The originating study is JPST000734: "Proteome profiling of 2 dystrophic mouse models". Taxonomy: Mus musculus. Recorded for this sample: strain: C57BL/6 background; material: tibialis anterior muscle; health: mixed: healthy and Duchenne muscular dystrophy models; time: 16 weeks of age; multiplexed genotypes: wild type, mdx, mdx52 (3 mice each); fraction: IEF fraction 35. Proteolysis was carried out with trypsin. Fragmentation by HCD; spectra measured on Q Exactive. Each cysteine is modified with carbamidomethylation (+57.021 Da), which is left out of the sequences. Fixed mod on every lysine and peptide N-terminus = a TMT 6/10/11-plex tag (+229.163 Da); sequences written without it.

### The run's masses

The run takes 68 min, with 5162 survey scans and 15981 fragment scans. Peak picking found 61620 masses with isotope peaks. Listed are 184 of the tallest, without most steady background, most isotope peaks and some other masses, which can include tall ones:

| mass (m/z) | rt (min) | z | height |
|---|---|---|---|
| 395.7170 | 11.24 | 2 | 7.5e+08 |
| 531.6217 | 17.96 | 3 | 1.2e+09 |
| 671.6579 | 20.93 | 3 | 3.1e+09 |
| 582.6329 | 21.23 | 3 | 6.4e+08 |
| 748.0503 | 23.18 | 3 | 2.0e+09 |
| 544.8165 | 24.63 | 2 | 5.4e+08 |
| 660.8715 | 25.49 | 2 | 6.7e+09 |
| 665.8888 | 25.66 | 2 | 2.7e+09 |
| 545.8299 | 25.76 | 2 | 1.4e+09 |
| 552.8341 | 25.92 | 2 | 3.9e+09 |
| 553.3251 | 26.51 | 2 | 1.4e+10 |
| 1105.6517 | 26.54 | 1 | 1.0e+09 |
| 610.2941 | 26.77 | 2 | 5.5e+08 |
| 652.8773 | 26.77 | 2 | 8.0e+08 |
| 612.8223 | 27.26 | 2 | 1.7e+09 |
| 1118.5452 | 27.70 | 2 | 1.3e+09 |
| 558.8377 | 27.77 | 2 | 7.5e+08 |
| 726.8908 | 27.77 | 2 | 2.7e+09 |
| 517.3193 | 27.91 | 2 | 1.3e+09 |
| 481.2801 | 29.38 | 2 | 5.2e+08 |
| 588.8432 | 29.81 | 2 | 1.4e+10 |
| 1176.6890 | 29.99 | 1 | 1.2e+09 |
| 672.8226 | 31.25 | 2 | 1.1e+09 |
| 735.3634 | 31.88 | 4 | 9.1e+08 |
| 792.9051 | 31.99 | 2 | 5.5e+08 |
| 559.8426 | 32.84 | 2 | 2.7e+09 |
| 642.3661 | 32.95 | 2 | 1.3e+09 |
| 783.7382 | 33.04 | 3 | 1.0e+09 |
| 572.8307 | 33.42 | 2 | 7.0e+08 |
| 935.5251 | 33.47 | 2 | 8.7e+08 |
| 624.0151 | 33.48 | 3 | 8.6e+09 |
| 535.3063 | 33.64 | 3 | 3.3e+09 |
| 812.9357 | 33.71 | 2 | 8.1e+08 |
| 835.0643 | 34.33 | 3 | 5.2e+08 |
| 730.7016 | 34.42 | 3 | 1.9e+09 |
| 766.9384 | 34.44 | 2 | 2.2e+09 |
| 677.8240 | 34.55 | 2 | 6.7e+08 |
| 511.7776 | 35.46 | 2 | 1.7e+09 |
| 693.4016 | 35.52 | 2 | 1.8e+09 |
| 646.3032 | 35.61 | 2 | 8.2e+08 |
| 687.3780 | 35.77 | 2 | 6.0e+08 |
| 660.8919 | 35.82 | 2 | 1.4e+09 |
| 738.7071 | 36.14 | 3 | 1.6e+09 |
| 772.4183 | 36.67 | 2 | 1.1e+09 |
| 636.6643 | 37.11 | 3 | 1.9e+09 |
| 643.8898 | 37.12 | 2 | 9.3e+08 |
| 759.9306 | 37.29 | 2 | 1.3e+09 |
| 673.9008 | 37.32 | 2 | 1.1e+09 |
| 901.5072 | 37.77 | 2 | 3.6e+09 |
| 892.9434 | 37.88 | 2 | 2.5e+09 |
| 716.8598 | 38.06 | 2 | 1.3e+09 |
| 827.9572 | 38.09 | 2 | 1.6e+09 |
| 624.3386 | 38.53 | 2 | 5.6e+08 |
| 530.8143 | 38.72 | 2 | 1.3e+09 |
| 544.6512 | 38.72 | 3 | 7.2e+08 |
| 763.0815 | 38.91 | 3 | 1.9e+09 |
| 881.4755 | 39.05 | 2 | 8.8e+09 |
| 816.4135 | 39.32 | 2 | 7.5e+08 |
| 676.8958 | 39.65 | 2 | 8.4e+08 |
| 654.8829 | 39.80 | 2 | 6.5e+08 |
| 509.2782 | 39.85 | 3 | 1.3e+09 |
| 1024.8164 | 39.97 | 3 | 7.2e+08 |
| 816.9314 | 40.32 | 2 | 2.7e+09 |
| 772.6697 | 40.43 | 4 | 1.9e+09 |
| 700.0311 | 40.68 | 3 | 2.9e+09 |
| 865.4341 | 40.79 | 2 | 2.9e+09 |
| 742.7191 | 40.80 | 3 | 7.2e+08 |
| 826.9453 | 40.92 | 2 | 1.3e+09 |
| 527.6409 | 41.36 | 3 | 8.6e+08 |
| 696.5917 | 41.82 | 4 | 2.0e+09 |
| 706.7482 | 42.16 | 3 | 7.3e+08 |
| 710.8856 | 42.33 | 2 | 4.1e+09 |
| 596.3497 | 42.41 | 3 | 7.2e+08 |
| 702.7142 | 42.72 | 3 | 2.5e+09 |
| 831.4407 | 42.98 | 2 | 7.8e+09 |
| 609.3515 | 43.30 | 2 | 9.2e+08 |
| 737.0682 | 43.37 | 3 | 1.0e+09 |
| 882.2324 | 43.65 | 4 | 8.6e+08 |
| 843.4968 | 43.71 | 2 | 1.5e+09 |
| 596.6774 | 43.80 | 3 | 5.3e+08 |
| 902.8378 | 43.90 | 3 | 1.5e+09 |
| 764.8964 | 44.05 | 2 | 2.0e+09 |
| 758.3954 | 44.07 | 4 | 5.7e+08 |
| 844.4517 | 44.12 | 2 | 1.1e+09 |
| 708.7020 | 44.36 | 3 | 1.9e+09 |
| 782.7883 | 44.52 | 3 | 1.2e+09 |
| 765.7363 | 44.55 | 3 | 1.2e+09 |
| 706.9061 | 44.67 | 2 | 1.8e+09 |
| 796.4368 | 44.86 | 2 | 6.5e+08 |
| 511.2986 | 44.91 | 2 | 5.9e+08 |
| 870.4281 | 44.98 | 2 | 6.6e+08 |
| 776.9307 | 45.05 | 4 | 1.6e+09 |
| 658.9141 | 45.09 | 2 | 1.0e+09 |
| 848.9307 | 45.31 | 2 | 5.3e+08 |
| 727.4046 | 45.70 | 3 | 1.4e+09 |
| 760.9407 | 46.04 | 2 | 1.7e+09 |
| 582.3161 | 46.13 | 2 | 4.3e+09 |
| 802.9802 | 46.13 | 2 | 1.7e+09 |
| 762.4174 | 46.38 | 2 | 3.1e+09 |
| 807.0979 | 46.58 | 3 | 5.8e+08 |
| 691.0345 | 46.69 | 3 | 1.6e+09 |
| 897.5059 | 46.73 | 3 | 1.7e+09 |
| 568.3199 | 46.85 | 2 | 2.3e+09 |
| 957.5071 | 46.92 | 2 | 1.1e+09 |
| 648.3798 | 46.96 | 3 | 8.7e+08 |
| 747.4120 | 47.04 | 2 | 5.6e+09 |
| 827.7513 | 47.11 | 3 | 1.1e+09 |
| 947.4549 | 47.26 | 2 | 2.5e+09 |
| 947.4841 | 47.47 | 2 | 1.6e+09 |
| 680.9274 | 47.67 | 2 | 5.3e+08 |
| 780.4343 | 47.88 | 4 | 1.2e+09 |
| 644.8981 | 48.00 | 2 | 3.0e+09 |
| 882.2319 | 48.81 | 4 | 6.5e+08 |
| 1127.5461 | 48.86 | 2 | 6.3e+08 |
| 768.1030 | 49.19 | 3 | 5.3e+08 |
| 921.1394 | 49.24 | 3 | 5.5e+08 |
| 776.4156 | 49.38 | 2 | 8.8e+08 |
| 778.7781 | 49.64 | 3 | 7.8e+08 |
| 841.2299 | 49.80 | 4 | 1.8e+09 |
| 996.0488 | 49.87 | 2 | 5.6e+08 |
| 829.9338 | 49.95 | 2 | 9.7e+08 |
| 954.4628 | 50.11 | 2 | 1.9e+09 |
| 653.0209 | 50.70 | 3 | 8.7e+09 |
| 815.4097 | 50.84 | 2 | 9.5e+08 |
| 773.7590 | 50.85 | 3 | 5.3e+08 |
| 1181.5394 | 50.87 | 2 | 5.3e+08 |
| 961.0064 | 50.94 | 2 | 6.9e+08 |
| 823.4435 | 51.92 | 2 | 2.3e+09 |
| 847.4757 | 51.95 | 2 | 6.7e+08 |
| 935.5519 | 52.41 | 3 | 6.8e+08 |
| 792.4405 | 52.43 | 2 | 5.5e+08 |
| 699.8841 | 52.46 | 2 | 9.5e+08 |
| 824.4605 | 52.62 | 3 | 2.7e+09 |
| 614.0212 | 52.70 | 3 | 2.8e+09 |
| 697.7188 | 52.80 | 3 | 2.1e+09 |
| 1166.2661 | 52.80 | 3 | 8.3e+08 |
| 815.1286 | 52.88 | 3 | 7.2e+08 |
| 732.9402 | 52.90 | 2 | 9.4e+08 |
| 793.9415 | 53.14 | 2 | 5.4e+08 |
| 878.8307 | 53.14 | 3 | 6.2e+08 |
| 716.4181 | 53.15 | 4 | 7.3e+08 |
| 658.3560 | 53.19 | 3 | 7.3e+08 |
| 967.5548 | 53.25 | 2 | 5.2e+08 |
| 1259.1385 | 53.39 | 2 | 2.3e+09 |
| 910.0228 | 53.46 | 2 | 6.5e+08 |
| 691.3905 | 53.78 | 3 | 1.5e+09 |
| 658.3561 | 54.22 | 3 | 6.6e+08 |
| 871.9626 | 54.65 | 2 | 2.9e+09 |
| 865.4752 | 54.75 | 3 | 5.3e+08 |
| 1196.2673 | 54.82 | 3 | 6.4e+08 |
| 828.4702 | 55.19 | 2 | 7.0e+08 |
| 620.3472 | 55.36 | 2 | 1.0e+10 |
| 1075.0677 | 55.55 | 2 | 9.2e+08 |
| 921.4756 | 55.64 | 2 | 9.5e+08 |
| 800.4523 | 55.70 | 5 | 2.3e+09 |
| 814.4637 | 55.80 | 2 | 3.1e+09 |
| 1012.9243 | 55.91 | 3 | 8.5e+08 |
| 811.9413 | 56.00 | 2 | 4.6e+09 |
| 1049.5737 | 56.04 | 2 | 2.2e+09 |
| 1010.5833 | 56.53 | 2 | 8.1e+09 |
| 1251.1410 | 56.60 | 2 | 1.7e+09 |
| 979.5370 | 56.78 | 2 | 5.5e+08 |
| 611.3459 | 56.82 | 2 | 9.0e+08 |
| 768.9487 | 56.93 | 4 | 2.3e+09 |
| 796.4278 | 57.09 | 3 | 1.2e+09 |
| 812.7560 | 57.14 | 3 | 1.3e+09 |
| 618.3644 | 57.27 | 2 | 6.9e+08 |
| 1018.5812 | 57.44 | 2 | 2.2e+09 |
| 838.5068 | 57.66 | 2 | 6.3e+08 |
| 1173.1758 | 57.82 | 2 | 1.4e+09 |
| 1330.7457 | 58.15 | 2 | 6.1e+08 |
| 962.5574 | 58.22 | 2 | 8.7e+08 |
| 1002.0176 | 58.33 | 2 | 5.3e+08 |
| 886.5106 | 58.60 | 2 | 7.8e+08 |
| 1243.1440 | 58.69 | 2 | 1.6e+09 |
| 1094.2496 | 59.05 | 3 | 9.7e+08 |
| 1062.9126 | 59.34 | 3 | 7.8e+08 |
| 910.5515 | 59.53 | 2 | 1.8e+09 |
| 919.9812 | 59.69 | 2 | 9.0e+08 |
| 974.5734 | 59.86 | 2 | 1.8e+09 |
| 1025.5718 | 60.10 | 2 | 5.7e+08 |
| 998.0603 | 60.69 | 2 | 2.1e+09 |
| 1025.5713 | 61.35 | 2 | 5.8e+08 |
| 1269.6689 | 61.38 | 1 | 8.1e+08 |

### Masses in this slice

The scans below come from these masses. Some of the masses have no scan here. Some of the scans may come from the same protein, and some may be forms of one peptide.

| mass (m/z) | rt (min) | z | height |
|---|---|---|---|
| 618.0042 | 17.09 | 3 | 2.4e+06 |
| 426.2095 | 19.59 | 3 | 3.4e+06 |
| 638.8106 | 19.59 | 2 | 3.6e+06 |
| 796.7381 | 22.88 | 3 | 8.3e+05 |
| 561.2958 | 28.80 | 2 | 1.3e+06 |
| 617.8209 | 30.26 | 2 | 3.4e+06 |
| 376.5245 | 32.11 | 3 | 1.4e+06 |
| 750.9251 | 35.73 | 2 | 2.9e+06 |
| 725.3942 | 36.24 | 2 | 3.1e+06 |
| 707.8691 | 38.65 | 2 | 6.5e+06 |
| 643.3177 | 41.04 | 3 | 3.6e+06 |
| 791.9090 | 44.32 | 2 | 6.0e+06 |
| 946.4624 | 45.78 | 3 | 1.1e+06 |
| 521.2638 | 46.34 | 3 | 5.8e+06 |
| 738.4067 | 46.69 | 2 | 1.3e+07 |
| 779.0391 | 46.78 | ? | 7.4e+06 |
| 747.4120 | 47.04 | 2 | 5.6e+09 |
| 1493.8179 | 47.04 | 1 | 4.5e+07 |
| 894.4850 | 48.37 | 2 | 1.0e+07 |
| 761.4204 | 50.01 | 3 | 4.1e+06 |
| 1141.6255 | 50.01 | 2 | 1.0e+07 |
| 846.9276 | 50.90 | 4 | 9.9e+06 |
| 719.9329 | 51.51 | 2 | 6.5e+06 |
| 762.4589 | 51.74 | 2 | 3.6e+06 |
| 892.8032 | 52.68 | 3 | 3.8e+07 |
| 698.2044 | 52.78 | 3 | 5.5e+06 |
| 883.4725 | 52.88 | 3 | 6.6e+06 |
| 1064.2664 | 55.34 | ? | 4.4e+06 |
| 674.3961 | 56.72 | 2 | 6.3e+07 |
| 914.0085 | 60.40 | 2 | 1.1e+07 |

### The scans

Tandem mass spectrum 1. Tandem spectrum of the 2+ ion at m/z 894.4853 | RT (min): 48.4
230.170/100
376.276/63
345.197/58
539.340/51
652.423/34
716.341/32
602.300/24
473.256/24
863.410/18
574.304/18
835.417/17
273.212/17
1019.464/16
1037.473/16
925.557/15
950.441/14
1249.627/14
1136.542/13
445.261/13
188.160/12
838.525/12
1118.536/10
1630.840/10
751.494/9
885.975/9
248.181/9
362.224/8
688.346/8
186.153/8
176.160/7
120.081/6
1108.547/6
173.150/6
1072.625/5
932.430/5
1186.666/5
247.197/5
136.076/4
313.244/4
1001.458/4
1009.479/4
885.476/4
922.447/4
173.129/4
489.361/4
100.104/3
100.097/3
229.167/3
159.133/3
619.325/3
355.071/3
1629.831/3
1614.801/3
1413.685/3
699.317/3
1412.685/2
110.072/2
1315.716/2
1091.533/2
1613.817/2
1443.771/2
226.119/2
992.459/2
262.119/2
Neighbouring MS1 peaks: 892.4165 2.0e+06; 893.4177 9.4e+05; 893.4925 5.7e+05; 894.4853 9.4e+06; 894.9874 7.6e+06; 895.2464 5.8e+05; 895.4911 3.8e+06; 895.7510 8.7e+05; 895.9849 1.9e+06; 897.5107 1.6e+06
Putative IDs:
1) N[+0.9840]QENFSSVLYK 0.99
Source protein: Nebulin (Neb, A0A571BF58)
Explained peaks: 120.08 immonium F | 136.08 immonium Y | 230.17 cleaved tag | 262.12 NF internal | 345.20 b(1) | 376.28 y(1) | 445.26 a(2) | 473.26 b(2) | 539.34 y(2) | 574.30 a(3) | 602.30 b(3) | 652.42 y(3) | 688.35 a(4) | 699.32 b(4)-NH3 | 716.34 b(4) | 751.49 y(4) | 835.42 a(5) | 838.53 y(5) | 863.41 b(5) | 885.48 p-H2O^2 | 885.98 p-NH3^2 | 922.45 a(6) | 925.56 y(6) | 932.43 b(6)-H2O | 950.44 b(6) | 1009.48 a(7) | 1019.46 b(7)-H2O | 1037.47 b(7) | 1072.63 y(7) | 1108.55 a(8) | 1118.54 b(8)-H2O | 1136.54 b(8) | 1186.67 y(8) | 1249.63 b(9) | 1315.72 y(9) | 1412.69 b(10) | 1413.69 b(10) 13C | 1443.77 y(10)

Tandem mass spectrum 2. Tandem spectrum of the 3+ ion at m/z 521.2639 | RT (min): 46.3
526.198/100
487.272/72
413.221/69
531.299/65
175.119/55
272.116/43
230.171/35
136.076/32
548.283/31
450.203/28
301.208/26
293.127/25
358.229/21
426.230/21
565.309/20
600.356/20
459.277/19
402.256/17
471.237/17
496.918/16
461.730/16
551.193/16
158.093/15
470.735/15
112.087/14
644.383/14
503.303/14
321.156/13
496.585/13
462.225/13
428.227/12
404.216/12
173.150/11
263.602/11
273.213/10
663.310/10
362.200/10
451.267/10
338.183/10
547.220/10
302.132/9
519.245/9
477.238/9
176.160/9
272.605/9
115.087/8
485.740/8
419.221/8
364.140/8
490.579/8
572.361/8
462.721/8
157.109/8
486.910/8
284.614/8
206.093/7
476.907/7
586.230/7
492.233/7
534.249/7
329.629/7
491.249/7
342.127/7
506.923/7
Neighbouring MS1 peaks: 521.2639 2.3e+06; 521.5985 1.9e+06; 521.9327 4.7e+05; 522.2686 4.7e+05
Putative IDs:
1) ATEILSDNIYR, carrying a calcium ion in place of two protons (+37.947 Da) at an undetermined site 0.90
Source protein: Nebulin (Neb, A0A571BF58)
Explained peaks: 112.09 immonium R-NH3 | 136.08 immonium Y | 157.11 y(1)-H2O | 158.09 y(1)-NH3 | 175.12 y(1) | 230.17 cleaved tag | 273.21 a(1) | 301.21 b(1) | 321.16 y(2)-NH3 | 338.18 y(2) | 402.26 b(2) | 451.27 y(3) | 503.30 a(3) | 531.30 b(3) | 548.28 y(4)-NH3 | 565.31 y(4) | 644.38 b(4)

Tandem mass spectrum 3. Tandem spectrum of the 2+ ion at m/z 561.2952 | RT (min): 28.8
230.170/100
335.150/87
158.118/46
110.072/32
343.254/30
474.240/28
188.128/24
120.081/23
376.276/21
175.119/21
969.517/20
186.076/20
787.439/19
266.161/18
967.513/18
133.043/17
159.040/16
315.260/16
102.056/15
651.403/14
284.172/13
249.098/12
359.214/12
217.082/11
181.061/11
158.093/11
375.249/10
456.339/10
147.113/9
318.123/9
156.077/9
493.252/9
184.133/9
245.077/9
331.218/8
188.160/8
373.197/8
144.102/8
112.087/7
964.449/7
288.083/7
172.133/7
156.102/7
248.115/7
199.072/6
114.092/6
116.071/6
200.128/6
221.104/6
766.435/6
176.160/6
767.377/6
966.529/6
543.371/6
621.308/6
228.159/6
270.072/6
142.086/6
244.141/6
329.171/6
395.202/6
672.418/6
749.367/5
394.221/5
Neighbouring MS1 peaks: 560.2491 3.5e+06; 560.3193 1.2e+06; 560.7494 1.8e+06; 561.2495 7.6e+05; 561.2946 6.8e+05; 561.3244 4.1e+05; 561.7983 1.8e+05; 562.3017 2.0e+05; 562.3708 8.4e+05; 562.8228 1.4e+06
Putative IDs:
1) IISEDCR 0.98
Source protein: 7-methylguanosine phosphate-specific 5'-nucleotidase (Nt5c3b, Q3UFY7)
Explained peaks: 102.06 immonium E | 112.09 immonium R-NH3 | 133.04 immonium C(cam) | 158.09 y(1)-NH3 | 175.12 y(1) | 230.17 cleaved tag | 315.26 a(1) | 318.12 y(2)-NH3 | 335.15 y(2) | 343.25 b(1) | 456.34 b(2) | 543.37 b(3) | 672.42 b(4) | 787.44 b(5)

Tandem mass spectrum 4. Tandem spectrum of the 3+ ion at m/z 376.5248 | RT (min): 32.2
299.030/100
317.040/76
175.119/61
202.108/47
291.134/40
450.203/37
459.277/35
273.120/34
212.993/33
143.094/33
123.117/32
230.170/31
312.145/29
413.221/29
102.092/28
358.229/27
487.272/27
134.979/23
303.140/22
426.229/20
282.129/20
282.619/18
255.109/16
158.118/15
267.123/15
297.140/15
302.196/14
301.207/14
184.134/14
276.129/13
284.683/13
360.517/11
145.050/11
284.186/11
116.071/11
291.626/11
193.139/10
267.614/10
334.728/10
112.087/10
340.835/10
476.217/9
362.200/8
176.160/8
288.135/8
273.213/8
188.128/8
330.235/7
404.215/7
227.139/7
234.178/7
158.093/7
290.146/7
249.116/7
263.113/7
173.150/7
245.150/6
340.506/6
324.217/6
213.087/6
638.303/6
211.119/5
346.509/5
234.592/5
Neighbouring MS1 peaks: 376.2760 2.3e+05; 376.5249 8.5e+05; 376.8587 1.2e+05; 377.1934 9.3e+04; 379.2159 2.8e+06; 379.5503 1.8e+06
Putative IDs:
1) AGEILSDR + a calcium ion in place of two protons (+37.947 Da) (site open) 0.40
Source protein: Nebulin (Neb, A0A571BF58), if the peptide is right
Explained peaks: 112.09 immonium R-NH3 | 158.09 y(1)-NH3 | 175.12 y(1) | 230.17 cleaved tag | 273.12 y(2)-NH3 | 273.21 a(1) | 290.15 y(2) | 301.21 b(1) | 330.24 a(2) | 358.23 b(2) | 638.30 b(4)

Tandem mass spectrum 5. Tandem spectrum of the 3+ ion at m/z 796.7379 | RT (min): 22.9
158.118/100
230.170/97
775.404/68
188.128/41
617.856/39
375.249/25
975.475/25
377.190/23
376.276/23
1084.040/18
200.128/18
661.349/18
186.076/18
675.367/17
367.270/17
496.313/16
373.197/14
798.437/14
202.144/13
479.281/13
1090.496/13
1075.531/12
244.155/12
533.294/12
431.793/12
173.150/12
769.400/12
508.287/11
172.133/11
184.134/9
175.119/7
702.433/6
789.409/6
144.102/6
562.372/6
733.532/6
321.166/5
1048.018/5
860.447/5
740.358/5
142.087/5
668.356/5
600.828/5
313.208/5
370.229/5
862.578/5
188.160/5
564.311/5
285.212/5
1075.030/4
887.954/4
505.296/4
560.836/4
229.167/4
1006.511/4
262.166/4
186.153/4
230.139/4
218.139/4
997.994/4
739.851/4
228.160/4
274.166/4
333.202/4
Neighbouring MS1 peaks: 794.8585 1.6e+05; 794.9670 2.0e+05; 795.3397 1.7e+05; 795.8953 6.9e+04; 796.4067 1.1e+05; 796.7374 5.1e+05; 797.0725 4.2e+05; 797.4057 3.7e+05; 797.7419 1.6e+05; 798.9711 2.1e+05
Putative IDs:
1) M[+15.9949]GYQQADDNEEEKK 0.99
Source protein: Palmdelphin (Palmd, Q9JHU2)
Explained peaks: 230.17 cleaved tag | 367.27 y(2)^2 | 370.23 b(2)-CH4SO | 376.28 y(1) | 431.79 y(3)^2 | 496.31 y(4)^2 | 533.29 b(3)-CH4SO | 560.84 y(5)^2 | 617.86 y(6)^2 | 661.35 b(4)-CH4SO | 675.37 y(7)^2 | 733.53 y(2) | 775.40 p-CH4SO^3 | 789.41 b(5)-CH4SO | 860.45 b(6)-CH4SO | 862.58 y(3) | 887.95 y(11)-NH3^2 | 975.48 b(7)-CH4SO | 997.99 y(13)-NH3^2 | 1006.51 y(13)^2 | 1090.50 b(8)-CH4SO

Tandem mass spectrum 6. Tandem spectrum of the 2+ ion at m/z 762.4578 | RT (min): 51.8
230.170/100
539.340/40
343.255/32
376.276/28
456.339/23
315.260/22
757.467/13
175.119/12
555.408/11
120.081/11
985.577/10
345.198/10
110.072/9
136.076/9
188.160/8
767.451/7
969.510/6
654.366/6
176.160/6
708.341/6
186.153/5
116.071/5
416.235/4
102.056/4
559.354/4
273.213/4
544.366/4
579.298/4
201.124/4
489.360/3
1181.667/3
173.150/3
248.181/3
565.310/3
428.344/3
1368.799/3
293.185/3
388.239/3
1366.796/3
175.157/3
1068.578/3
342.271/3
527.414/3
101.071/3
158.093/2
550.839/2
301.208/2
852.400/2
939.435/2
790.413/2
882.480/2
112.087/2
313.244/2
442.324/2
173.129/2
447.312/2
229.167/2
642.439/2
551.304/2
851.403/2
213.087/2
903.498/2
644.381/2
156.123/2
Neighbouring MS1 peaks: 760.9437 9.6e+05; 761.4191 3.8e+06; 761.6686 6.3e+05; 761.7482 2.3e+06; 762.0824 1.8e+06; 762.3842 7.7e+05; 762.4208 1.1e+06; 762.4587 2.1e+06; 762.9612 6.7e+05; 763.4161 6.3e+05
Putative IDs:
1) ILVSDIDYK 0.99
Source protein: Nebulin (Neb, A0A571BF58)
Explained peaks: 136.08 immonium Y | 230.17 cleaved tag | 315.26 a(1) | 343.26 b(1) | 376.28 y(1) | 428.34 a(2) | 456.34 b(2) | 527.41 a(3) | 539.34 y(2) | 555.41 b(3) | 642.44 b(4) | 654.37 y(3) | 757.47 b(5) | 767.45 y(4) | 882.48 y(5) | 969.51 y(6) | 985.58 b(7) | 1068.58 y(7) | 1181.67 y(8)

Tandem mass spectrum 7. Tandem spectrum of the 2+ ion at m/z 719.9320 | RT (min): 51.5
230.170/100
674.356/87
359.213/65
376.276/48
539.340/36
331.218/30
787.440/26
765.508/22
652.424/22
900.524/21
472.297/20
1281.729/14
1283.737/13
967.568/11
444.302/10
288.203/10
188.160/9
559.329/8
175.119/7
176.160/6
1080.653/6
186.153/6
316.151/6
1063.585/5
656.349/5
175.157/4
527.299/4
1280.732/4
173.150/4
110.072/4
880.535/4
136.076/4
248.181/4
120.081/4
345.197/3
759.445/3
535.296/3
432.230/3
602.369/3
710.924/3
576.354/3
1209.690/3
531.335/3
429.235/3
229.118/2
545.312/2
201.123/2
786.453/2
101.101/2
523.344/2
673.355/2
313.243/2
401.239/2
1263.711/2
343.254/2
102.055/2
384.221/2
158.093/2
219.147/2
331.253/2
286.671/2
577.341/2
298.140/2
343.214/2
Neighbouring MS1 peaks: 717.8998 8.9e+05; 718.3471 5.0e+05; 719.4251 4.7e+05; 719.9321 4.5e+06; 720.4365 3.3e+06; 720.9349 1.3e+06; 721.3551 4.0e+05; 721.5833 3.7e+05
Putative IDs:
1) Q[+0.9840]ISDILYK 0.99
Source protein: Nebulin (Neb, A0A571BF58)
Explained peaks: 136.08 immonium Y | 201.12 IS internal | 229.12 DI internal | 230.17 cleaved tag | 298.14 ISD-H2O internal | 316.15 ISD internal | 331.22 a(1) | 359.21 b(1) | 376.28 y(1) | 429.24 ISDI internal | 444.30 a(2) | 472.30 b(2) | 531.34 a(3) | 539.34 y(2) | 559.33 b(3) | 652.42 y(3) | 656.35 b(4)-H2O | 674.36 b(4) | 710.92 p-H2O^2 | 759.45 a(5) | 765.51 y(4) | 787.44 b(5) | 880.54 y(5) | 900.52 b(6) | 967.57 y(6) | 1063.59 b(7) | 1080.65 y(7)

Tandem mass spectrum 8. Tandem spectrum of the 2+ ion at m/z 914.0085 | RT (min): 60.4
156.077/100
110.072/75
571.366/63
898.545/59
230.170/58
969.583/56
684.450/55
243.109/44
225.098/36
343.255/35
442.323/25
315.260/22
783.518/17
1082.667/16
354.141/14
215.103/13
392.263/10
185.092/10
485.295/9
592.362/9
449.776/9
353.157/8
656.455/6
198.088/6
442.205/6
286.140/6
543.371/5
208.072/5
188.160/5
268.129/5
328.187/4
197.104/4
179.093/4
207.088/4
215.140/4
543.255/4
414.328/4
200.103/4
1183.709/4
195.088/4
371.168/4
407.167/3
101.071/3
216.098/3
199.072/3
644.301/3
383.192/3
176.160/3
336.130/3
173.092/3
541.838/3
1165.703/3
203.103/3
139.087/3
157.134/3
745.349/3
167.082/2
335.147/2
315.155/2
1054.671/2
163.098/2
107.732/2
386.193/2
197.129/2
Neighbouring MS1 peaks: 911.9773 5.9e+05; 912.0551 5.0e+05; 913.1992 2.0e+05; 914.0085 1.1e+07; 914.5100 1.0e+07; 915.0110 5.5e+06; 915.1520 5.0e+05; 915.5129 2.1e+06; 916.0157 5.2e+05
Putative IDs:
1) IVEIVDAITTTAQSH 0.99
Source protein: ATP-dependent 6-phosphofructokinase, muscle type (Pfkm, P47857)
Explained peaks: 101.07 immonium Q | 110.07 immonium H | 156.08 y(1) | 173.09 TA internal | 185.09 TT-H2O internal | 197.13 IT-H2O internal | 198.09 QS-H2O internal | 200.10 AQ internal | 203.10 TT internal | 215.10 VD internal | 215.14 IT internal | 216.10 QS internal | 225.10 y(2)-H2O | 230.17 cleaved tag | 243.11 y(2) | 286.14 VDA internal | 315.26 a(1) | 328.19 IVD internal | 343.26 b(1) | 353.16 y(3)-H2O | 354.14 y(3)-NH3 | 371.17 y(3) | 414.33 a(2) | 442.21 y(4) | 442.32 b(2) | 543.26 y(5) | 543.37 a(3) | 571.37 b(3) | 644.30 y(6) | 656.46 a(4) | 684.45 b(4) | 745.35 y(7) | 783.52 b(5) | 898.55 b(6) | 969.58 b(7) | 1054.67 a(8) | 1082.67 b(8) | 1165.70 b(9)-H2O | 1183.71 b(9)

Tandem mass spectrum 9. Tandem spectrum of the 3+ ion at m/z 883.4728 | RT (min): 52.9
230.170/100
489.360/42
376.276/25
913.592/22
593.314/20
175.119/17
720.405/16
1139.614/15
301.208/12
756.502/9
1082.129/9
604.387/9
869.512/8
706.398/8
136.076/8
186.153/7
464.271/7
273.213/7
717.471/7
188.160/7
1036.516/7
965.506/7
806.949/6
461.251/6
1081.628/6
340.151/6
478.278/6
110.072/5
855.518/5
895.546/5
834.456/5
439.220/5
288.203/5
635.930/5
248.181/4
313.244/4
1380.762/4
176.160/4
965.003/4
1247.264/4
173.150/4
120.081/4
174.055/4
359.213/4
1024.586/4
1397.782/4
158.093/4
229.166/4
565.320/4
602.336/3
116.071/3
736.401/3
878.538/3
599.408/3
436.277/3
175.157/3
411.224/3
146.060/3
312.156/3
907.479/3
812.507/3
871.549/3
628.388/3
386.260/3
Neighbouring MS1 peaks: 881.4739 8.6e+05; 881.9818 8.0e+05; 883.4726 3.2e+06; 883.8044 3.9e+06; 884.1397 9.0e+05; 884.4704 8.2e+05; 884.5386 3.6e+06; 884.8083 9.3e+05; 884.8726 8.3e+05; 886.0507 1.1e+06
Putative IDs:
1) AYELQSDSVYKADLEW[+3.9949]LR 0.90
Source protein: Nebulin (Neb, A0A571BF58)
Explained peaks: 136.08 immonium Y | 158.09 y(1)-NH3 | 175.12 y(1) | 230.17 cleaved tag | 273.21 a(1) | 288.20 y(2) | 301.21 b(1) | 436.28 a(2) | 461.25 y(3)-NH3 | 464.27 b(2) | 478.28 y(3) | 565.32 a(3) | 593.31 b(3) | 706.40 b(4) | 720.41 y(5) | 806.95 y(11)^2 | 834.46 b(5) | 965.00 b(13)^2 | 965.51 b(13)^2 13C | 1036.52 b(7)

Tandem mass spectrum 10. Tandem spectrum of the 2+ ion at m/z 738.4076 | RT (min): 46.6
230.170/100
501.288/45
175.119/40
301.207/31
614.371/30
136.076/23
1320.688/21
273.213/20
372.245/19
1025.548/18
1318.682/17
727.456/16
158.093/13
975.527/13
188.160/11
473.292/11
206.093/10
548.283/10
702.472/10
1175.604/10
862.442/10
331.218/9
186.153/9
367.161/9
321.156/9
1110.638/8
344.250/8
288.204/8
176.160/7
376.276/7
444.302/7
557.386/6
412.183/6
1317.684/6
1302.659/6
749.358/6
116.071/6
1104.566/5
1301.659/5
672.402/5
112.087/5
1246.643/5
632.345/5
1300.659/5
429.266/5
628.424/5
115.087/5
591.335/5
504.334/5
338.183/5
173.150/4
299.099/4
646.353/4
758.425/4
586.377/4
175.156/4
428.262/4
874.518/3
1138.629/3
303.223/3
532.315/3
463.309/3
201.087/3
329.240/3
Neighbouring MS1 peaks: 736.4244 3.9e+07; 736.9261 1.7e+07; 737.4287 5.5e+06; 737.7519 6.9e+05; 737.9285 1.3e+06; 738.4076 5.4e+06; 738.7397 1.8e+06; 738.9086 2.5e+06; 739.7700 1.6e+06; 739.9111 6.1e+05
Putative IDs:
1) AAEILSD[-18.0106]NIYR 0.80
2) AAEILS[-18.0106]DNIYR 0.10
The doubt is over which residue is modified.
Source protein: Nebulin (Neb, A0A571BF58)
Explained peaks for the leading candidate: 112.09 immonium R-NH3 | 136.08 immonium Y | 158.09 y(1)-NH3 | 175.12 y(1) | 201.09 AE internal | 230.17 cleaved tag | 273.21 a(1) | 299.10 SD[-18.0106]N internal | 301.21 b(1) | 321.16 y(2)-NH3 | 338.18 y(2) | 344.25 a(2) | 372.25 b(2) | 412.18 LSD[-18.0106]N internal | 473.29 a(3) | 501.29 b(3) | 548.28 y(4)-NH3 | 586.38 a(4) | 614.37 b(4) | 727.46 b(5) | 749.36 y(6) | 862.44 y(7) | 975.53 y(8) | 1025.55 b(8) | 1104.57 y(9) | 1110.64 a(9) | 1138.63 b(9) | 1175.60 y(10)

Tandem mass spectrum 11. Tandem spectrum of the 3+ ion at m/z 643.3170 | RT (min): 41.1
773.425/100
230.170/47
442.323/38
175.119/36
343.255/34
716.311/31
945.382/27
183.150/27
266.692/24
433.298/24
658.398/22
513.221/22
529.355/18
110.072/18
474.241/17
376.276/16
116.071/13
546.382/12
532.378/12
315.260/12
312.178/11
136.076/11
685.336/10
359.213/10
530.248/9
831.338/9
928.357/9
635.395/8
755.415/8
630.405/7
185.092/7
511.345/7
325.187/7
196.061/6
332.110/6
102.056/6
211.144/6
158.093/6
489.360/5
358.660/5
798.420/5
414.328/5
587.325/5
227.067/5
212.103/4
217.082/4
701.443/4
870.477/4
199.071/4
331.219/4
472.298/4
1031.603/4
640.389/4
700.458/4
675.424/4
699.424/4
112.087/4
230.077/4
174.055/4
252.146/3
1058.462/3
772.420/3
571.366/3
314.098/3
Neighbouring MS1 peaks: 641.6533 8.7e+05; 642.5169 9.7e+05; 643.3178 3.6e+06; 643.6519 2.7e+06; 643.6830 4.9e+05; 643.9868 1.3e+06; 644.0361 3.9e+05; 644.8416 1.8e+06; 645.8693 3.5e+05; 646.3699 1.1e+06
Putative IDs:
1) LVSEDPINDGEW[+31.9898]HR 0.90
Source protein: Basement membrane-specific heparan sulfate proteoglycan core protein (Hspg2, E9PZ16)
Explained peaks: 102.06 immonium E | 110.07 immonium H | 112.09 immonium R-NH3 | 158.09 y(1)-NH3 | 175.12 y(1) | 183.15 PI-CO internal | 199.07 SE-H2O internal | 211.14 PI internal | 217.08 SE internal | 230.08 ND internal | 230.17 cleaved tag | 312.18 y(2) | 314.10 SED-H2O internal | 315.26 a(1) | 325.19 PIN internal | 332.11 SED internal | 343.26 b(1) | 358.66 y(5)^2 | 414.33 a(2) | 442.32 b(2) | 511.35 b(3)-H2O | 513.22 y(3)-NH3 | 529.36 b(3) | 530.25 y(3) | 630.41 a(4) | 640.39 b(4)-H2O | 658.40 b(4) | 716.31 y(5) | 755.42 b(5)-H2O | 773.43 b(5) | 831.34 y(6) | 870.48 b(6) | 928.36 y(7)-NH3 | 945.38 y(7) | 1058.46 y(8)

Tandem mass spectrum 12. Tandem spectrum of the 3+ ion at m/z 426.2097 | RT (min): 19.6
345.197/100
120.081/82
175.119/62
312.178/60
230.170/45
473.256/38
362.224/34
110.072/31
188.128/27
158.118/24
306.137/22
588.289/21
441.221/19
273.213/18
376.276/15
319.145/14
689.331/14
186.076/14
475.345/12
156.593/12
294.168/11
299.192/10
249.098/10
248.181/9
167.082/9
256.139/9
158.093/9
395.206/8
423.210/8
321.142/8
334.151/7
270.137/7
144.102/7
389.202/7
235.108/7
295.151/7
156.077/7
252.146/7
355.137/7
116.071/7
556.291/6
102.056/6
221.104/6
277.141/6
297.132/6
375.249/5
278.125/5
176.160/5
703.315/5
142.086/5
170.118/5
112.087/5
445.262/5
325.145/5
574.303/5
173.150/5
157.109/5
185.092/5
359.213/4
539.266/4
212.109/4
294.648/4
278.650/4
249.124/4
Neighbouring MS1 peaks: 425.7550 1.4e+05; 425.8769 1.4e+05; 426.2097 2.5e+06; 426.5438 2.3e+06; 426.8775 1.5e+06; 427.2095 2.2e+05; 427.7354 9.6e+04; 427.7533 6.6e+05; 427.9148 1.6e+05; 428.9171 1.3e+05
Putative IDs:
1) DQTDFEHR 0.99
Source protein: ATP-dependent 6-phosphofructokinase, muscle type (Pfkm, P47857)
Explained peaks: 102.06 immonium E | 110.07 immonium H | 112.09 immonium R-NH3 | 120.08 immonium F | 156.59 y(2)^2 | 157.11 y(1)-H2O | 158.09 y(1)-NH3 | 175.12 y(1) | 212.11 y(3)-H2O^2 | 230.17 cleaved tag | 294.17 y(2)-H2O | 294.65 y(4)^2 | 295.15 y(2)-NH3 | 312.18 y(2) | 345.20 b(1) | 423.21 y(3)-H2O | 441.22 y(3) | 445.26 a(2) | 473.26 b(2) | 556.29 b(3)-H2O | 574.30 b(3) | 588.29 y(4) | 689.33 b(4) | 703.32 y(5)

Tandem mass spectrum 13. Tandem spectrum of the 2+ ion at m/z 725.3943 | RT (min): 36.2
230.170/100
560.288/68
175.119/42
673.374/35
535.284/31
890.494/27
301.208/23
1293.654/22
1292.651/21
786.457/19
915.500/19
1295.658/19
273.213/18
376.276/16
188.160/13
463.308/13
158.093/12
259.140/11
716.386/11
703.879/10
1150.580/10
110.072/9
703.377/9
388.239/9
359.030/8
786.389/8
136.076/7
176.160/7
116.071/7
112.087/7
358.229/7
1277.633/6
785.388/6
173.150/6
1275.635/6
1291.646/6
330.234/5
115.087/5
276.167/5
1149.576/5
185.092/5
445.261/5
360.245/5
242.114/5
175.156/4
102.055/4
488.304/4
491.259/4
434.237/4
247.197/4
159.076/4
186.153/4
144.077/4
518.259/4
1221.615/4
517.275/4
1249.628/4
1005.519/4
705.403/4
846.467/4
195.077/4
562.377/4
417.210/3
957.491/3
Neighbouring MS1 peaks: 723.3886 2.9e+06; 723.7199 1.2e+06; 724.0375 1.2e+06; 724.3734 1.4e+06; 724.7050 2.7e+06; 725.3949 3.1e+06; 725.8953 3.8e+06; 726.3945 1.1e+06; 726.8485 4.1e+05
Putative IDs:
1) ASGDLLETGTTR 0.99
Source protein: Transforming, acidic coiled-coil containing protein 2 (Tacc2, E9Q8T1)
Explained peaks: 102.06 immonium E | 112.09 immonium R-NH3 | 158.09 y(1)-NH3 | 159.08 TG internal | 175.12 y(1) | 230.17 cleaved tag | 259.14 y(2)-NH3 | 273.21 a(1) | 276.17 y(2) | 301.21 b(1) | 360.25 a(2) | 388.24 b(2) | 417.21 y(4)-NH3 | 434.24 y(4) | 445.26 b(3) | 517.28 y(5)-H2O | 518.26 y(5)-NH3 | 535.28 y(5) | 560.29 b(4) | 673.37 b(5) | 716.39 p-H2O^2 | 786.46 b(6) | 890.49 y(8) | 915.50 b(7) | 1005.52 y(9) | 1149.58 y(11)

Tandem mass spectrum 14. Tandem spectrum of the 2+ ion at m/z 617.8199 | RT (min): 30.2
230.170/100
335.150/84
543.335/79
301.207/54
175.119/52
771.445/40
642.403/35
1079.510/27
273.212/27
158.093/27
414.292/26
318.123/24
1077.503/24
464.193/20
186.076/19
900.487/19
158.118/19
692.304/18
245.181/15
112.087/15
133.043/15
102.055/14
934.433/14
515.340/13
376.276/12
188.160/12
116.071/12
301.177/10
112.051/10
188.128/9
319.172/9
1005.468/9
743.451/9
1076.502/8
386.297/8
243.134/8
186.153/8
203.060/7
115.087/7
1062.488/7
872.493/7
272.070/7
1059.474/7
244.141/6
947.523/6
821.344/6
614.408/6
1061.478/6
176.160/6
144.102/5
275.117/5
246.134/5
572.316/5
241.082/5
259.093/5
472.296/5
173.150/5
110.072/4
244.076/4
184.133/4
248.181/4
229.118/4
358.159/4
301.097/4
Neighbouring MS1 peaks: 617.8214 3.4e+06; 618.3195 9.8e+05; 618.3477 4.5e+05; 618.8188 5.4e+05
Putative IDs:
1) ALEVEECR 0.99
Source protein: Basement membrane-specific heparan sulfate proteoglycan core protein (Hspg2, E9PZ16)
Explained peaks: 102.06 immonium E | 112.09 immonium R-NH3 | 133.04 immonium C(cam) | 158.09 y(1)-NH3 | 175.12 y(1) | 229.12 EV internal | 230.17 cleaved tag | 241.08 EE-H2O internal | 243.13 LE internal | 259.09 EE internal | 273.21 a(1) | 301.21 b(1) | 318.12 y(2)-NH3 | 335.15 y(2) | 358.16 EVE internal | 386.30 a(2) | 414.29 b(2) | 464.19 y(3) | 515.34 a(3) | 543.34 b(3) | 614.41 a(4) | 642.40 b(4) | 692.30 y(5) | 743.45 a(5) | 771.45 b(5) | 821.34 y(6) | 872.49 a(6) | 900.49 b(6) | 934.43 y(7)

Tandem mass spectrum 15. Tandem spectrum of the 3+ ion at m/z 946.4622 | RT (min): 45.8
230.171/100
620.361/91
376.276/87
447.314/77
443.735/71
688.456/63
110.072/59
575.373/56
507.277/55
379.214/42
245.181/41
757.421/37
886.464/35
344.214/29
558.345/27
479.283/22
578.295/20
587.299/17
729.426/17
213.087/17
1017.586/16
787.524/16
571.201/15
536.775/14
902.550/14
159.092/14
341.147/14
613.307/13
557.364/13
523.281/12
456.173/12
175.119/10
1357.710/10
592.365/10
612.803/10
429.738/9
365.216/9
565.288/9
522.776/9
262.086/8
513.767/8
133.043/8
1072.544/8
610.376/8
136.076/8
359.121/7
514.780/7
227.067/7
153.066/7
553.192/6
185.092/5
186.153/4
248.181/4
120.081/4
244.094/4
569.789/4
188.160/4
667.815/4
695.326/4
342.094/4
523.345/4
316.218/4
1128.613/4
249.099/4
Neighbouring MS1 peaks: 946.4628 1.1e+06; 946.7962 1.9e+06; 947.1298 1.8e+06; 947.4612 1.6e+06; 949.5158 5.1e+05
Putative IDs:
1) NYLHEWTCM[+15.9949]PDQN[+0.9840]DVIQAK 0.95
Source protein: Nebulin (Neb, A0A571BF58)
Explained peaks: 110.07 immonium H | 133.04 immonium C(cam) | 136.08 immonium Y | 159.09 immonium W | 185.09 PD-CO internal | 213.09 PD internal | 230.17 cleaved tag | 244.09 DQ internal | 262.09 TC internal | 316.22 a(1) | 341.15 PDQ internal | 344.21 b(1) | 359.12 DQN[+0.9840] internal | 376.28 y(1) | 379.21 b(4)^2 | 443.74 b(5)^2 | 447.31 y(2) | 456.17 PDQN[+0.9840] internal | 479.28 a(2) | 507.28 b(2) | 536.78 b(6)^2 | 557.36 y(3)-H2O | 558.35 y(3)-NH3 | 571.20 PDQN[+0.9840]D internal | 575.37 y(3) | 578.30 b(7)-H2O^2 | 587.30 b(7)^2 | 592.37 a(3) | 620.36 b(3) | 688.46 y(4) | 729.43 a(4) | 757.42 b(4) | 787.52 y(5) | 886.46 b(5) | 902.55 y(6) | 1017.59 y(7) | 1072.54 b(6) | 1128.61 y(8)-NH3 | 1357.71 y(10)

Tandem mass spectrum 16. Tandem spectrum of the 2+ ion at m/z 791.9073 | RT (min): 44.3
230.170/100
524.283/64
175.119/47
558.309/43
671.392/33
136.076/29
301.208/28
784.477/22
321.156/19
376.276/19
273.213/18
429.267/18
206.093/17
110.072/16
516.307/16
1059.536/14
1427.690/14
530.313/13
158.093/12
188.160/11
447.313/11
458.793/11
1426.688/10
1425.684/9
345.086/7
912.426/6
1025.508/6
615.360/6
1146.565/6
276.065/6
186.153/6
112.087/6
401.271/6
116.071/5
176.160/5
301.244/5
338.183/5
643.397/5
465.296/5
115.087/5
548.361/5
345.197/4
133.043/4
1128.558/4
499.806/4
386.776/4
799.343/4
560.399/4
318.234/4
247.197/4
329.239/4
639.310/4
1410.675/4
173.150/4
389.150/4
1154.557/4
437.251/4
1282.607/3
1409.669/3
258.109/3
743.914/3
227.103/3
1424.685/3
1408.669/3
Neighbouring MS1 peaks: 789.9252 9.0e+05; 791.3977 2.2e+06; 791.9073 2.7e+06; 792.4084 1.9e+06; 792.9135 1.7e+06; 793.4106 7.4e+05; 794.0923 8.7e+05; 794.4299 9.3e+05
Putative IDs:
1) AQEILCDSVYR 0.99
Source protein: Nebulin (Neb, A0A571BF58)
Explained peaks: 112.09 immonium R-NH3 | 133.04 immonium C(cam) | 136.08 immonium Y | 158.09 y(1)-NH3 | 175.12 y(1) | 230.17 cleaved tag | 258.11 QE internal | 273.21 a(1) | 276.07 CD internal | 301.21 b(1) | 321.16 y(2)-NH3 | 338.18 y(2) | 389.15 LCD internal | 401.27 a(2) | 429.27 b(2) | 437.25 y(3) | 524.28 y(4) | 530.31 a(3) | 558.31 b(3) | 639.31 y(5) | 643.40 a(4) | 671.39 b(4) | 784.48 b(5) | 799.34 y(6) | 912.43 y(7) | 1025.51 y(8) | 1059.54 b(7) | 1128.56 b(8)-H2O | 1146.57 b(8) | 1154.56 y(9) | 1282.61 y(10)

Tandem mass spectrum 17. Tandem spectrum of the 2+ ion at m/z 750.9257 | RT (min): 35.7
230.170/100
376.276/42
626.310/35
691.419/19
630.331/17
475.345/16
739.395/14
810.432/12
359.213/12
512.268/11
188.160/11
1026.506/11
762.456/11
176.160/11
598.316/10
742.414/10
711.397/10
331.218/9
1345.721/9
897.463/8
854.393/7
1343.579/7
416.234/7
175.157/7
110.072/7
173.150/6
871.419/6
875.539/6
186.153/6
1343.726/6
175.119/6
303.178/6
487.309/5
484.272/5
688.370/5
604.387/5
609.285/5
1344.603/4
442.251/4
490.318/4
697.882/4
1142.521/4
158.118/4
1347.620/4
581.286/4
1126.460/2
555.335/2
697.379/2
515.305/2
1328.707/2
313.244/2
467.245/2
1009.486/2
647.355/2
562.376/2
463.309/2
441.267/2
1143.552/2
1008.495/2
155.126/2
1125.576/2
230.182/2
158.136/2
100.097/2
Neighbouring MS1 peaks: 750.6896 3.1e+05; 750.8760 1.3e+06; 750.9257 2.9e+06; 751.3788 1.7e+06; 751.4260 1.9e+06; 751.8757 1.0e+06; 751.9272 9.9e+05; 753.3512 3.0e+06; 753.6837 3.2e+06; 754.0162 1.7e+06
Putative IDs:
1) D[-18.0106]ANNLASEVK 0.45
Source protein: Nebulin (Neb, A0A571BF58), if the peptide is right
Explained peaks: 230.17 cleaved tag | 376.28 y(1) | 475.35 y(2) | 484.27 a(3) | 512.27 b(3) | 598.32 a(4) | 604.39 y(3) | 609.29 b(4)-NH3 | 626.31 b(4) | 691.42 y(4) | 711.40 a(5) | 739.40 b(5) | 742.41 p-NH3^2 | 762.46 y(5) | 810.43 b(6) | 875.54 y(6) | 897.46 b(7) | 1008.50 b(8)-H2O | 1009.49 b(8)-NH3 | 1026.51 b(8) | 1125.58 b(9)

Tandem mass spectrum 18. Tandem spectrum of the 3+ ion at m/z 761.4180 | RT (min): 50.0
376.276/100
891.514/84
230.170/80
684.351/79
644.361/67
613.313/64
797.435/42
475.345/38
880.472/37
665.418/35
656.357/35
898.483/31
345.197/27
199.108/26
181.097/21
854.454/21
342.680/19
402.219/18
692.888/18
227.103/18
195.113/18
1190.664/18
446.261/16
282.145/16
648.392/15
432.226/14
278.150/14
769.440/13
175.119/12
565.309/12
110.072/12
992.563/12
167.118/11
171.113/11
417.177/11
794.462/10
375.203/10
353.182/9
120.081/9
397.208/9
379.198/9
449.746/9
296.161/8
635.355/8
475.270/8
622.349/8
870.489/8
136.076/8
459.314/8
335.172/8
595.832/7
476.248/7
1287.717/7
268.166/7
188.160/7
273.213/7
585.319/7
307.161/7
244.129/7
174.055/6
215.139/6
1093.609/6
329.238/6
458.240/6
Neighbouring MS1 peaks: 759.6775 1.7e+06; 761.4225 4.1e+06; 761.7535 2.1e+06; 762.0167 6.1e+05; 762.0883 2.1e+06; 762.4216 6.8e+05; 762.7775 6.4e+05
Putative IDs:
1) DGPNALTPPPTTPEW[+3.9949]VK 0.90
Source protein: Sodium/potassium-transporting ATPase subunit alpha-2 (Atp1a2, Q6PIE5) (or a close relative)
Explained peaks: 167.12 PP-CO internal | 171.11 TP-CO internal | 181.10 TP-H2O internal | 195.11 PP internal | 199.11 TP internal | 215.14 LT internal | 227.10 PE internal | 230.17 cleaved tag | 278.15 TPP-H2O internal | 296.16 TPP internal | 345.20 b(1) | 376.28 y(1) | 397.21 PPTT internal | 402.22 b(2) | 417.18 PEW[+3.9949] internal | 446.26 y(5)^2 | 475.35 y(2) | 585.32 a(4) | 595.83 y(8)^2 | 613.31 b(4) | 635.36 y(9)-H2O^2 | 644.36 y(9)^2 | 648.39 y(3)-NH3 | 656.36 a(5) | 665.42 y(3) | 684.35 b(5) | 692.89 y(10)^2 | 769.44 a(6) | 794.46 y(4) | 797.44 b(6) | 870.49 a(7) | 880.47 b(7)-H2O | 891.51 y(5) | 898.48 b(7) | 992.56 y(6) | 1093.61 y(7) | 1190.66 y(8) | 1287.72 y(9)

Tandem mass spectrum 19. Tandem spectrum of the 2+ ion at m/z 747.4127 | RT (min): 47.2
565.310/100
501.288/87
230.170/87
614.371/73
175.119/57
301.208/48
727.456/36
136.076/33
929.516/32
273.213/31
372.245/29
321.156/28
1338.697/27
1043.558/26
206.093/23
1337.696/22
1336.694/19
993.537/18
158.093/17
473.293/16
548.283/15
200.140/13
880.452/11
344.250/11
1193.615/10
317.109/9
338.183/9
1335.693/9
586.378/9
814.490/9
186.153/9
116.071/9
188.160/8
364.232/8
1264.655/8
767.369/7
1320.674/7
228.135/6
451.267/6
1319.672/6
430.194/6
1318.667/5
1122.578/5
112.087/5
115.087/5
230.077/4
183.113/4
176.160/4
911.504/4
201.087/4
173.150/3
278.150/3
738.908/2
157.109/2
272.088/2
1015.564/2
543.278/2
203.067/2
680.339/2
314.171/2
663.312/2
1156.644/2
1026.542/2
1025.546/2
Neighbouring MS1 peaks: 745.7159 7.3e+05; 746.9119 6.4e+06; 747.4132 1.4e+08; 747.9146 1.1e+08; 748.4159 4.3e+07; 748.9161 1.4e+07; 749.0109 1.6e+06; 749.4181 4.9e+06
Putative IDs:
1) AAEILSDNIYR 0.99
Source protein: Nebulin (Neb, A0A571BF58)
Explained peaks: 112.09 immonium R-NH3 | 136.08 immonium Y | 157.11 y(1)-H2O | 158.09 y(1)-NH3 | 175.12 y(1) | 200.14 NI-CO internal | 201.09 AE internal | 203.07 SD internal | 228.14 NI internal | 230.08 DN internal | 230.17 cleaved tag | 273.21 a(1) | 301.21 b(1) | 314.17 AEI internal | 317.11 SDN internal | 321.16 y(2)-NH3 | 338.18 y(2) | 344.25 a(2) | 372.25 b(2) | 430.19 LSDN internal | 451.27 y(3) | 473.29 a(3) | 501.29 b(3) | 548.28 y(4)-NH3 | 565.31 y(4) | 586.38 a(4) | 614.37 b(4) | 663.31 y(5)-NH3 | 680.34 y(5) | 727.46 b(5) | 767.37 y(6) | 814.49 b(6) | 880.45 y(7) | 911.50 b(7)-H2O | 929.52 b(7) | 993.54 y(8) | 1015.56 a(8) | 1025.55 b(8)-H2O | 1026.54 b(8)-H2O 13C | 1043.56 b(8) | 1122.58 y(9) | 1156.64 b(9) | 1193.62 y(10)

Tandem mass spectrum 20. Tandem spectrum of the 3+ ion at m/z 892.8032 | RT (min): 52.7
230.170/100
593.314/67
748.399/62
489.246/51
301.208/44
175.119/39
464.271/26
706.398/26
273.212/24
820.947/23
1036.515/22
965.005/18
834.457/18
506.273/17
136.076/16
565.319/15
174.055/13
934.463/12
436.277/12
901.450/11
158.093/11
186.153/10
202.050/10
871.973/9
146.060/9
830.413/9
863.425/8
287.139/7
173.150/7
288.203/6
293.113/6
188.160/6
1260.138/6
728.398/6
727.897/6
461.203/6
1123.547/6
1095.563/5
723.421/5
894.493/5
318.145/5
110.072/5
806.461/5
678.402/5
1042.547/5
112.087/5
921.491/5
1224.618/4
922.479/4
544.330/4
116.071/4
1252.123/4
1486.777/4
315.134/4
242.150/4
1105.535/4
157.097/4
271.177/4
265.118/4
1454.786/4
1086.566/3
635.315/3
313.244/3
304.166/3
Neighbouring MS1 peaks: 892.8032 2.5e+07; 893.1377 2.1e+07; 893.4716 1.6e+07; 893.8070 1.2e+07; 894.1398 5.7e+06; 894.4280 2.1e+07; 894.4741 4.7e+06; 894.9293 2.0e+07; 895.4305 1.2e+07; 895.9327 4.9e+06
Compared with scan 9, this peptide measures about 27.99 Da heavier. The peaks in common include that scan's b(2), b(3), b(4), b(5), b(7), b(13)^2, y(1) and y(2). Shifted by that mass, divided by the ion's charge: scan 9's y(3) to 506.27, y(5) to 748.40, y(11)^2 to 820.95.
Putative IDs:
1) AYELQSDSVYKADLEW[+31.9898]LR 0.90
Source protein: Nebulin (Neb, A0A571BF58)
Explained peaks: 112.09 immonium R-NH3 | 136.08 immonium Y | 158.09 y(1)-NH3 | 175.12 y(1) | 230.17 cleaved tag | 242.15 LQ internal | 265.12 YE-CO internal | 271.18 y(2)-NH3 | 273.21 a(1) | 288.20 y(2) | 293.11 YE internal | 301.21 b(1) | 436.28 a(2) | 461.20 LEW[+31.9898] internal | 464.27 b(2) | 489.25 y(3)-NH3 | 506.27 y(3) | 544.33 KAD internal | 565.32 a(3) | 593.31 b(3) | 635.32 y(4) | 678.40 a(4) | 706.40 b(4) | 727.90 y(9)^2 | 728.40 y(9)^2 13C | 748.40 y(5) | 806.46 a(5) | 820.95 y(11)^2 | 834.46 b(5) | 863.43 y(6) | 871.97 b(11)^2 | 921.49 b(6) | 934.46 y(7) | 965.01 b(13)^2 | 1036.52 b(7) | 1042.55 y(15)^2 | 1105.54 b(8)-H2O | 1123.55 b(8) | 1454.79 y(9)

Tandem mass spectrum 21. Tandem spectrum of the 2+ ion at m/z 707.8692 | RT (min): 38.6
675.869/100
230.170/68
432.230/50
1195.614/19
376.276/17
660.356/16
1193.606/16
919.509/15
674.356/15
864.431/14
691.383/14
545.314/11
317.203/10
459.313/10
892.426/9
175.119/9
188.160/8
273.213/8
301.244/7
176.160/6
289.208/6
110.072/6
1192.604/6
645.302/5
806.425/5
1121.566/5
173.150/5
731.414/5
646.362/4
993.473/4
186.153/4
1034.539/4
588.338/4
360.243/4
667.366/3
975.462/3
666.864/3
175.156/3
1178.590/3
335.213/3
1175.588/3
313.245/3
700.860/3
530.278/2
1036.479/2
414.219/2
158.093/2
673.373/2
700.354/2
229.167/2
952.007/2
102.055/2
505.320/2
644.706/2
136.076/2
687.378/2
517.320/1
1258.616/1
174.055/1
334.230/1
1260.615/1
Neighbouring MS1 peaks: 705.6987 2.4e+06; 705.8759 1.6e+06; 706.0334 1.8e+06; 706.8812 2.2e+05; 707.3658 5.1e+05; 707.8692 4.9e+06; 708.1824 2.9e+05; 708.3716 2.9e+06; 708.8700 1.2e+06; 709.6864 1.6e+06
Putative IDs:
1) SDLEW[+31.9898]M[+15.9949]K 0.90
Source protein: Nebulin (Neb, A0A571BF58)
Explained peaks: 102.06 immonium E | 230.17 cleaved tag | 289.21 a(1) | 317.20 b(1) | 376.28 y(1) | 414.22 b(2)-H2O | 432.23 b(2) | 459.31 y(2)-CH4SO | 517.32 a(3) | 545.31 b(3) | 646.36 a(4) | 674.36 b(4) | 675.87 p-CH4SO^2 | 806.43 y(4)-CH4SO | 864.43 a(5) | 892.43 b(5) | 919.51 y(5)-CH4SO | 975.46 b(6)-CH4SO | 1034.54 y(6)-CH4SO

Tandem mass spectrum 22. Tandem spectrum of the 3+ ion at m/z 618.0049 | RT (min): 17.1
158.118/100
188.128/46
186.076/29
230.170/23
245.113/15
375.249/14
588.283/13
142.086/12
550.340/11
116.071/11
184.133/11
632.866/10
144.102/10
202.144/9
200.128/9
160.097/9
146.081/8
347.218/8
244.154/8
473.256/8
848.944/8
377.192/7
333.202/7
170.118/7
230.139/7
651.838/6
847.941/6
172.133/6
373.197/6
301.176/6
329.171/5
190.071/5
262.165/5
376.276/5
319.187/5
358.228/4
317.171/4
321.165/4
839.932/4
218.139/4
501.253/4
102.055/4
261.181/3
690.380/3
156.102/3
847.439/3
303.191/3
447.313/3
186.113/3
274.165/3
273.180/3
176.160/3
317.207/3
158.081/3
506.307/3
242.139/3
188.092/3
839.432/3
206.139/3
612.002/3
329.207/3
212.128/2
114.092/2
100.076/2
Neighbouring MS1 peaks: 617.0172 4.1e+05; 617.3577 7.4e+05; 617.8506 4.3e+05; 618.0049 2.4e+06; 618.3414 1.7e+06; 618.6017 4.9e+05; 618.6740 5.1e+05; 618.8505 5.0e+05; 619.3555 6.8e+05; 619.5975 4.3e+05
Putative IDs:
1) QN[+0.9840]DGQGKDSSK 0.40
Source protein: Bifunctional glutamate/proline--tRNA ligase (Eprs1, Q8CGC7), if the peptide is right
Explained peaks: 230.17 cleaved tag | 358.23 b(1) | 376.28 y(1) | 473.26 b(2) | 550.34 y(3) | 588.28 b(3) | 612.00 p-H2O^3 | 632.87 y(8)^2 | 651.84 b(8)^2 | 690.38 y(9)^2

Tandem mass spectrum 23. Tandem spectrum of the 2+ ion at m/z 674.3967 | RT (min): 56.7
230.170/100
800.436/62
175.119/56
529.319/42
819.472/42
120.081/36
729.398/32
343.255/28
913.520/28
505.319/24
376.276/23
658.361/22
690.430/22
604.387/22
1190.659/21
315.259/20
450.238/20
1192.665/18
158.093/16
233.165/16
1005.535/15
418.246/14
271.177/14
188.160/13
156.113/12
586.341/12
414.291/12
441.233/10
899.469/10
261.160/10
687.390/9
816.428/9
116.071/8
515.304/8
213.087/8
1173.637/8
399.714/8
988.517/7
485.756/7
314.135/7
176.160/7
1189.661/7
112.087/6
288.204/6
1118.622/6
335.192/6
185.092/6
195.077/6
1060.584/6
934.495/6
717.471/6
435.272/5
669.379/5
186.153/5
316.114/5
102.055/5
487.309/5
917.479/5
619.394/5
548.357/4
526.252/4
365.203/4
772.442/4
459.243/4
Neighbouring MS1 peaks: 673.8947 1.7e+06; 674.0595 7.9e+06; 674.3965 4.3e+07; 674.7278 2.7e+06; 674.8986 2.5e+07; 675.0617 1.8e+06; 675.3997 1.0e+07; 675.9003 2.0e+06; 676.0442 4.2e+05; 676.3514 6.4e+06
Putative IDs:
1) LADEAALFLR 0.99
Source protein: Steryl-sulfatase (Sts, P50427)
Explained peaks: 102.06 immonium E | 112.09 immonium R-NH3 | 120.08 immonium F | 158.09 y(1)-NH3 | 175.12 y(1) | 230.17 cleaved tag | 233.17 LF-CO internal | 261.16 LF internal | 271.18 y(2)-NH3 | 288.20 y(2) | 315.26 a(1) | 316.11 ADE internal | 343.26 b(1) | 414.29 b(2) | 418.25 y(3)-NH3 | 435.27 y(3) | 459.24 y(8)-NH3^2 | 529.32 b(3) | 548.36 y(4) | 619.39 y(5) | 658.36 b(4) | 690.43 y(6) | 729.40 b(5) | 772.44 a(6) | 800.44 b(6) | 819.47 y(7) | 913.52 b(7) | 917.48 y(8)-NH3 | 934.50 y(8) | 988.52 y(9)-NH3 | 1005.54 y(9) | 1060.58 b(8)

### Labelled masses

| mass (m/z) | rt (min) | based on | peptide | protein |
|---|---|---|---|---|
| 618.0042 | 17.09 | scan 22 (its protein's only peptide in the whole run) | QN[+0.9840]DGQGKDSSK (only a guess) | Eprs1, if the peptide is right (rests on one peptide) |
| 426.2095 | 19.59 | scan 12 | DQTDFEHR | Pfkm |
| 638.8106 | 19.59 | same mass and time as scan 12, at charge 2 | DQTDFEHR | Pfkm |
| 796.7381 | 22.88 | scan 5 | M[+15.9949]GYQQADDNEEEKK | Palmd |
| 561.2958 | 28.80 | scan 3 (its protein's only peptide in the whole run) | IISEDCR | Nt5c3b (rests on one peptide) |
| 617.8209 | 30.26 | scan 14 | ALEVEECR | Hspg2 |
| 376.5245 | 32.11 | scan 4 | AGEILSDR and a calcium ion in place of two protons (+37.947 Da), position not fixed by the fragments (only a guess) | Neb, if the peptide is right |
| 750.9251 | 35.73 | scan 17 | D[-18.0106]ANNLASEVK (only a guess) | Neb, if the peptide is right |
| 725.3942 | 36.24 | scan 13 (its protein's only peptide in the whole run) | ASGDLLETGTTR | Tacc2 (rests on one peptide) |
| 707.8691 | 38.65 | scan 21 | SDLEW[+31.9898]M[+15.9949]K | Neb |
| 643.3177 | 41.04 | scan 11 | LVSEDPINDGEW[+31.9898]HR | Hspg2 |
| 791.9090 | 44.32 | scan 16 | AQEILCDSVYR | Neb |
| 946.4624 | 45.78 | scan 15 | NYLHEWTCM[+15.9949]PDQN[+0.9840]DVIQAK | Neb |
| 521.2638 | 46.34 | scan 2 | ATEILSDNIYR with a calcium ion in place of two protons (+37.947 Da) (unlocalised) | Neb |
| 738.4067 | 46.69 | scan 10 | AAEILSD[-18.0106]NIYR (site uncertain) | Neb |
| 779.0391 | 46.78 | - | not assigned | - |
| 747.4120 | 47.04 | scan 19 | AAEILSDNIYR | Neb |
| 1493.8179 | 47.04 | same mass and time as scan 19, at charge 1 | AAEILSDNIYR | Neb |
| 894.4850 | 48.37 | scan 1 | N[+0.9840]QENFSSVLYK | Neb |
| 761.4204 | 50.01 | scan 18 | DGPNALTPPPTTPEW[+3.9949]VK | Atp1a2 (or a close relative) |
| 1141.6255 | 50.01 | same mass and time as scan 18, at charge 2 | DGPNALTPPPTTPEW[+3.9949]VK | Atp1a2 (or a close relative) |
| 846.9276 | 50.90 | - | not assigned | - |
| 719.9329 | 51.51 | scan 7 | Q[+0.9840]ISDILYK | Neb |
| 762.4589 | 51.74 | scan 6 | ILVSDIDYK | Neb |
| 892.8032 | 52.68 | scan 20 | AYELQSDSVYKADLEW[+31.9898]LR | Neb |
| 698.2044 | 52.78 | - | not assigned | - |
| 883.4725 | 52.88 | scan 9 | AYELQSDSVYKADLEW[+3.9949]LR | Neb |
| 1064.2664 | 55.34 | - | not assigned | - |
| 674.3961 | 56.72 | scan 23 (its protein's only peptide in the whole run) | LADEAALFLR | Sts (rests on one peptide) |
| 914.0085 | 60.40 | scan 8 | IVEIVDAITTTAQSH | Pfkm |

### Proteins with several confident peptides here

- Scans 1, 2, 6, 7, 9, 10, 15, 16, 19, 20 and 21: 9 peptides of Nebulin (Neb, A0A571BF58). These scans cover residues 3098-3106, 3162-3172, 3648-3658, 4099-4116, 4353-4359, 4620-4630, 4807-4825, 6229-6236 and 6997-7007 of its 7523 residues. Scans 4 and 17 may belong here too.
- Scans 8 and 12: 2 peptides of ATP-dependent 6-phosphofructokinase, muscle type (Pfkm, P47857). These scans cover residues 185-199 and 728-735 of its 780 residues.
- Scans 11 and 14: 2 peptides of Basement membrane-specific heparan sulfate proteoglycan core protein (Hspg2, E9PZ16). These scans cover residues 1524-1531 and 4274-4287 of its 4383 residues.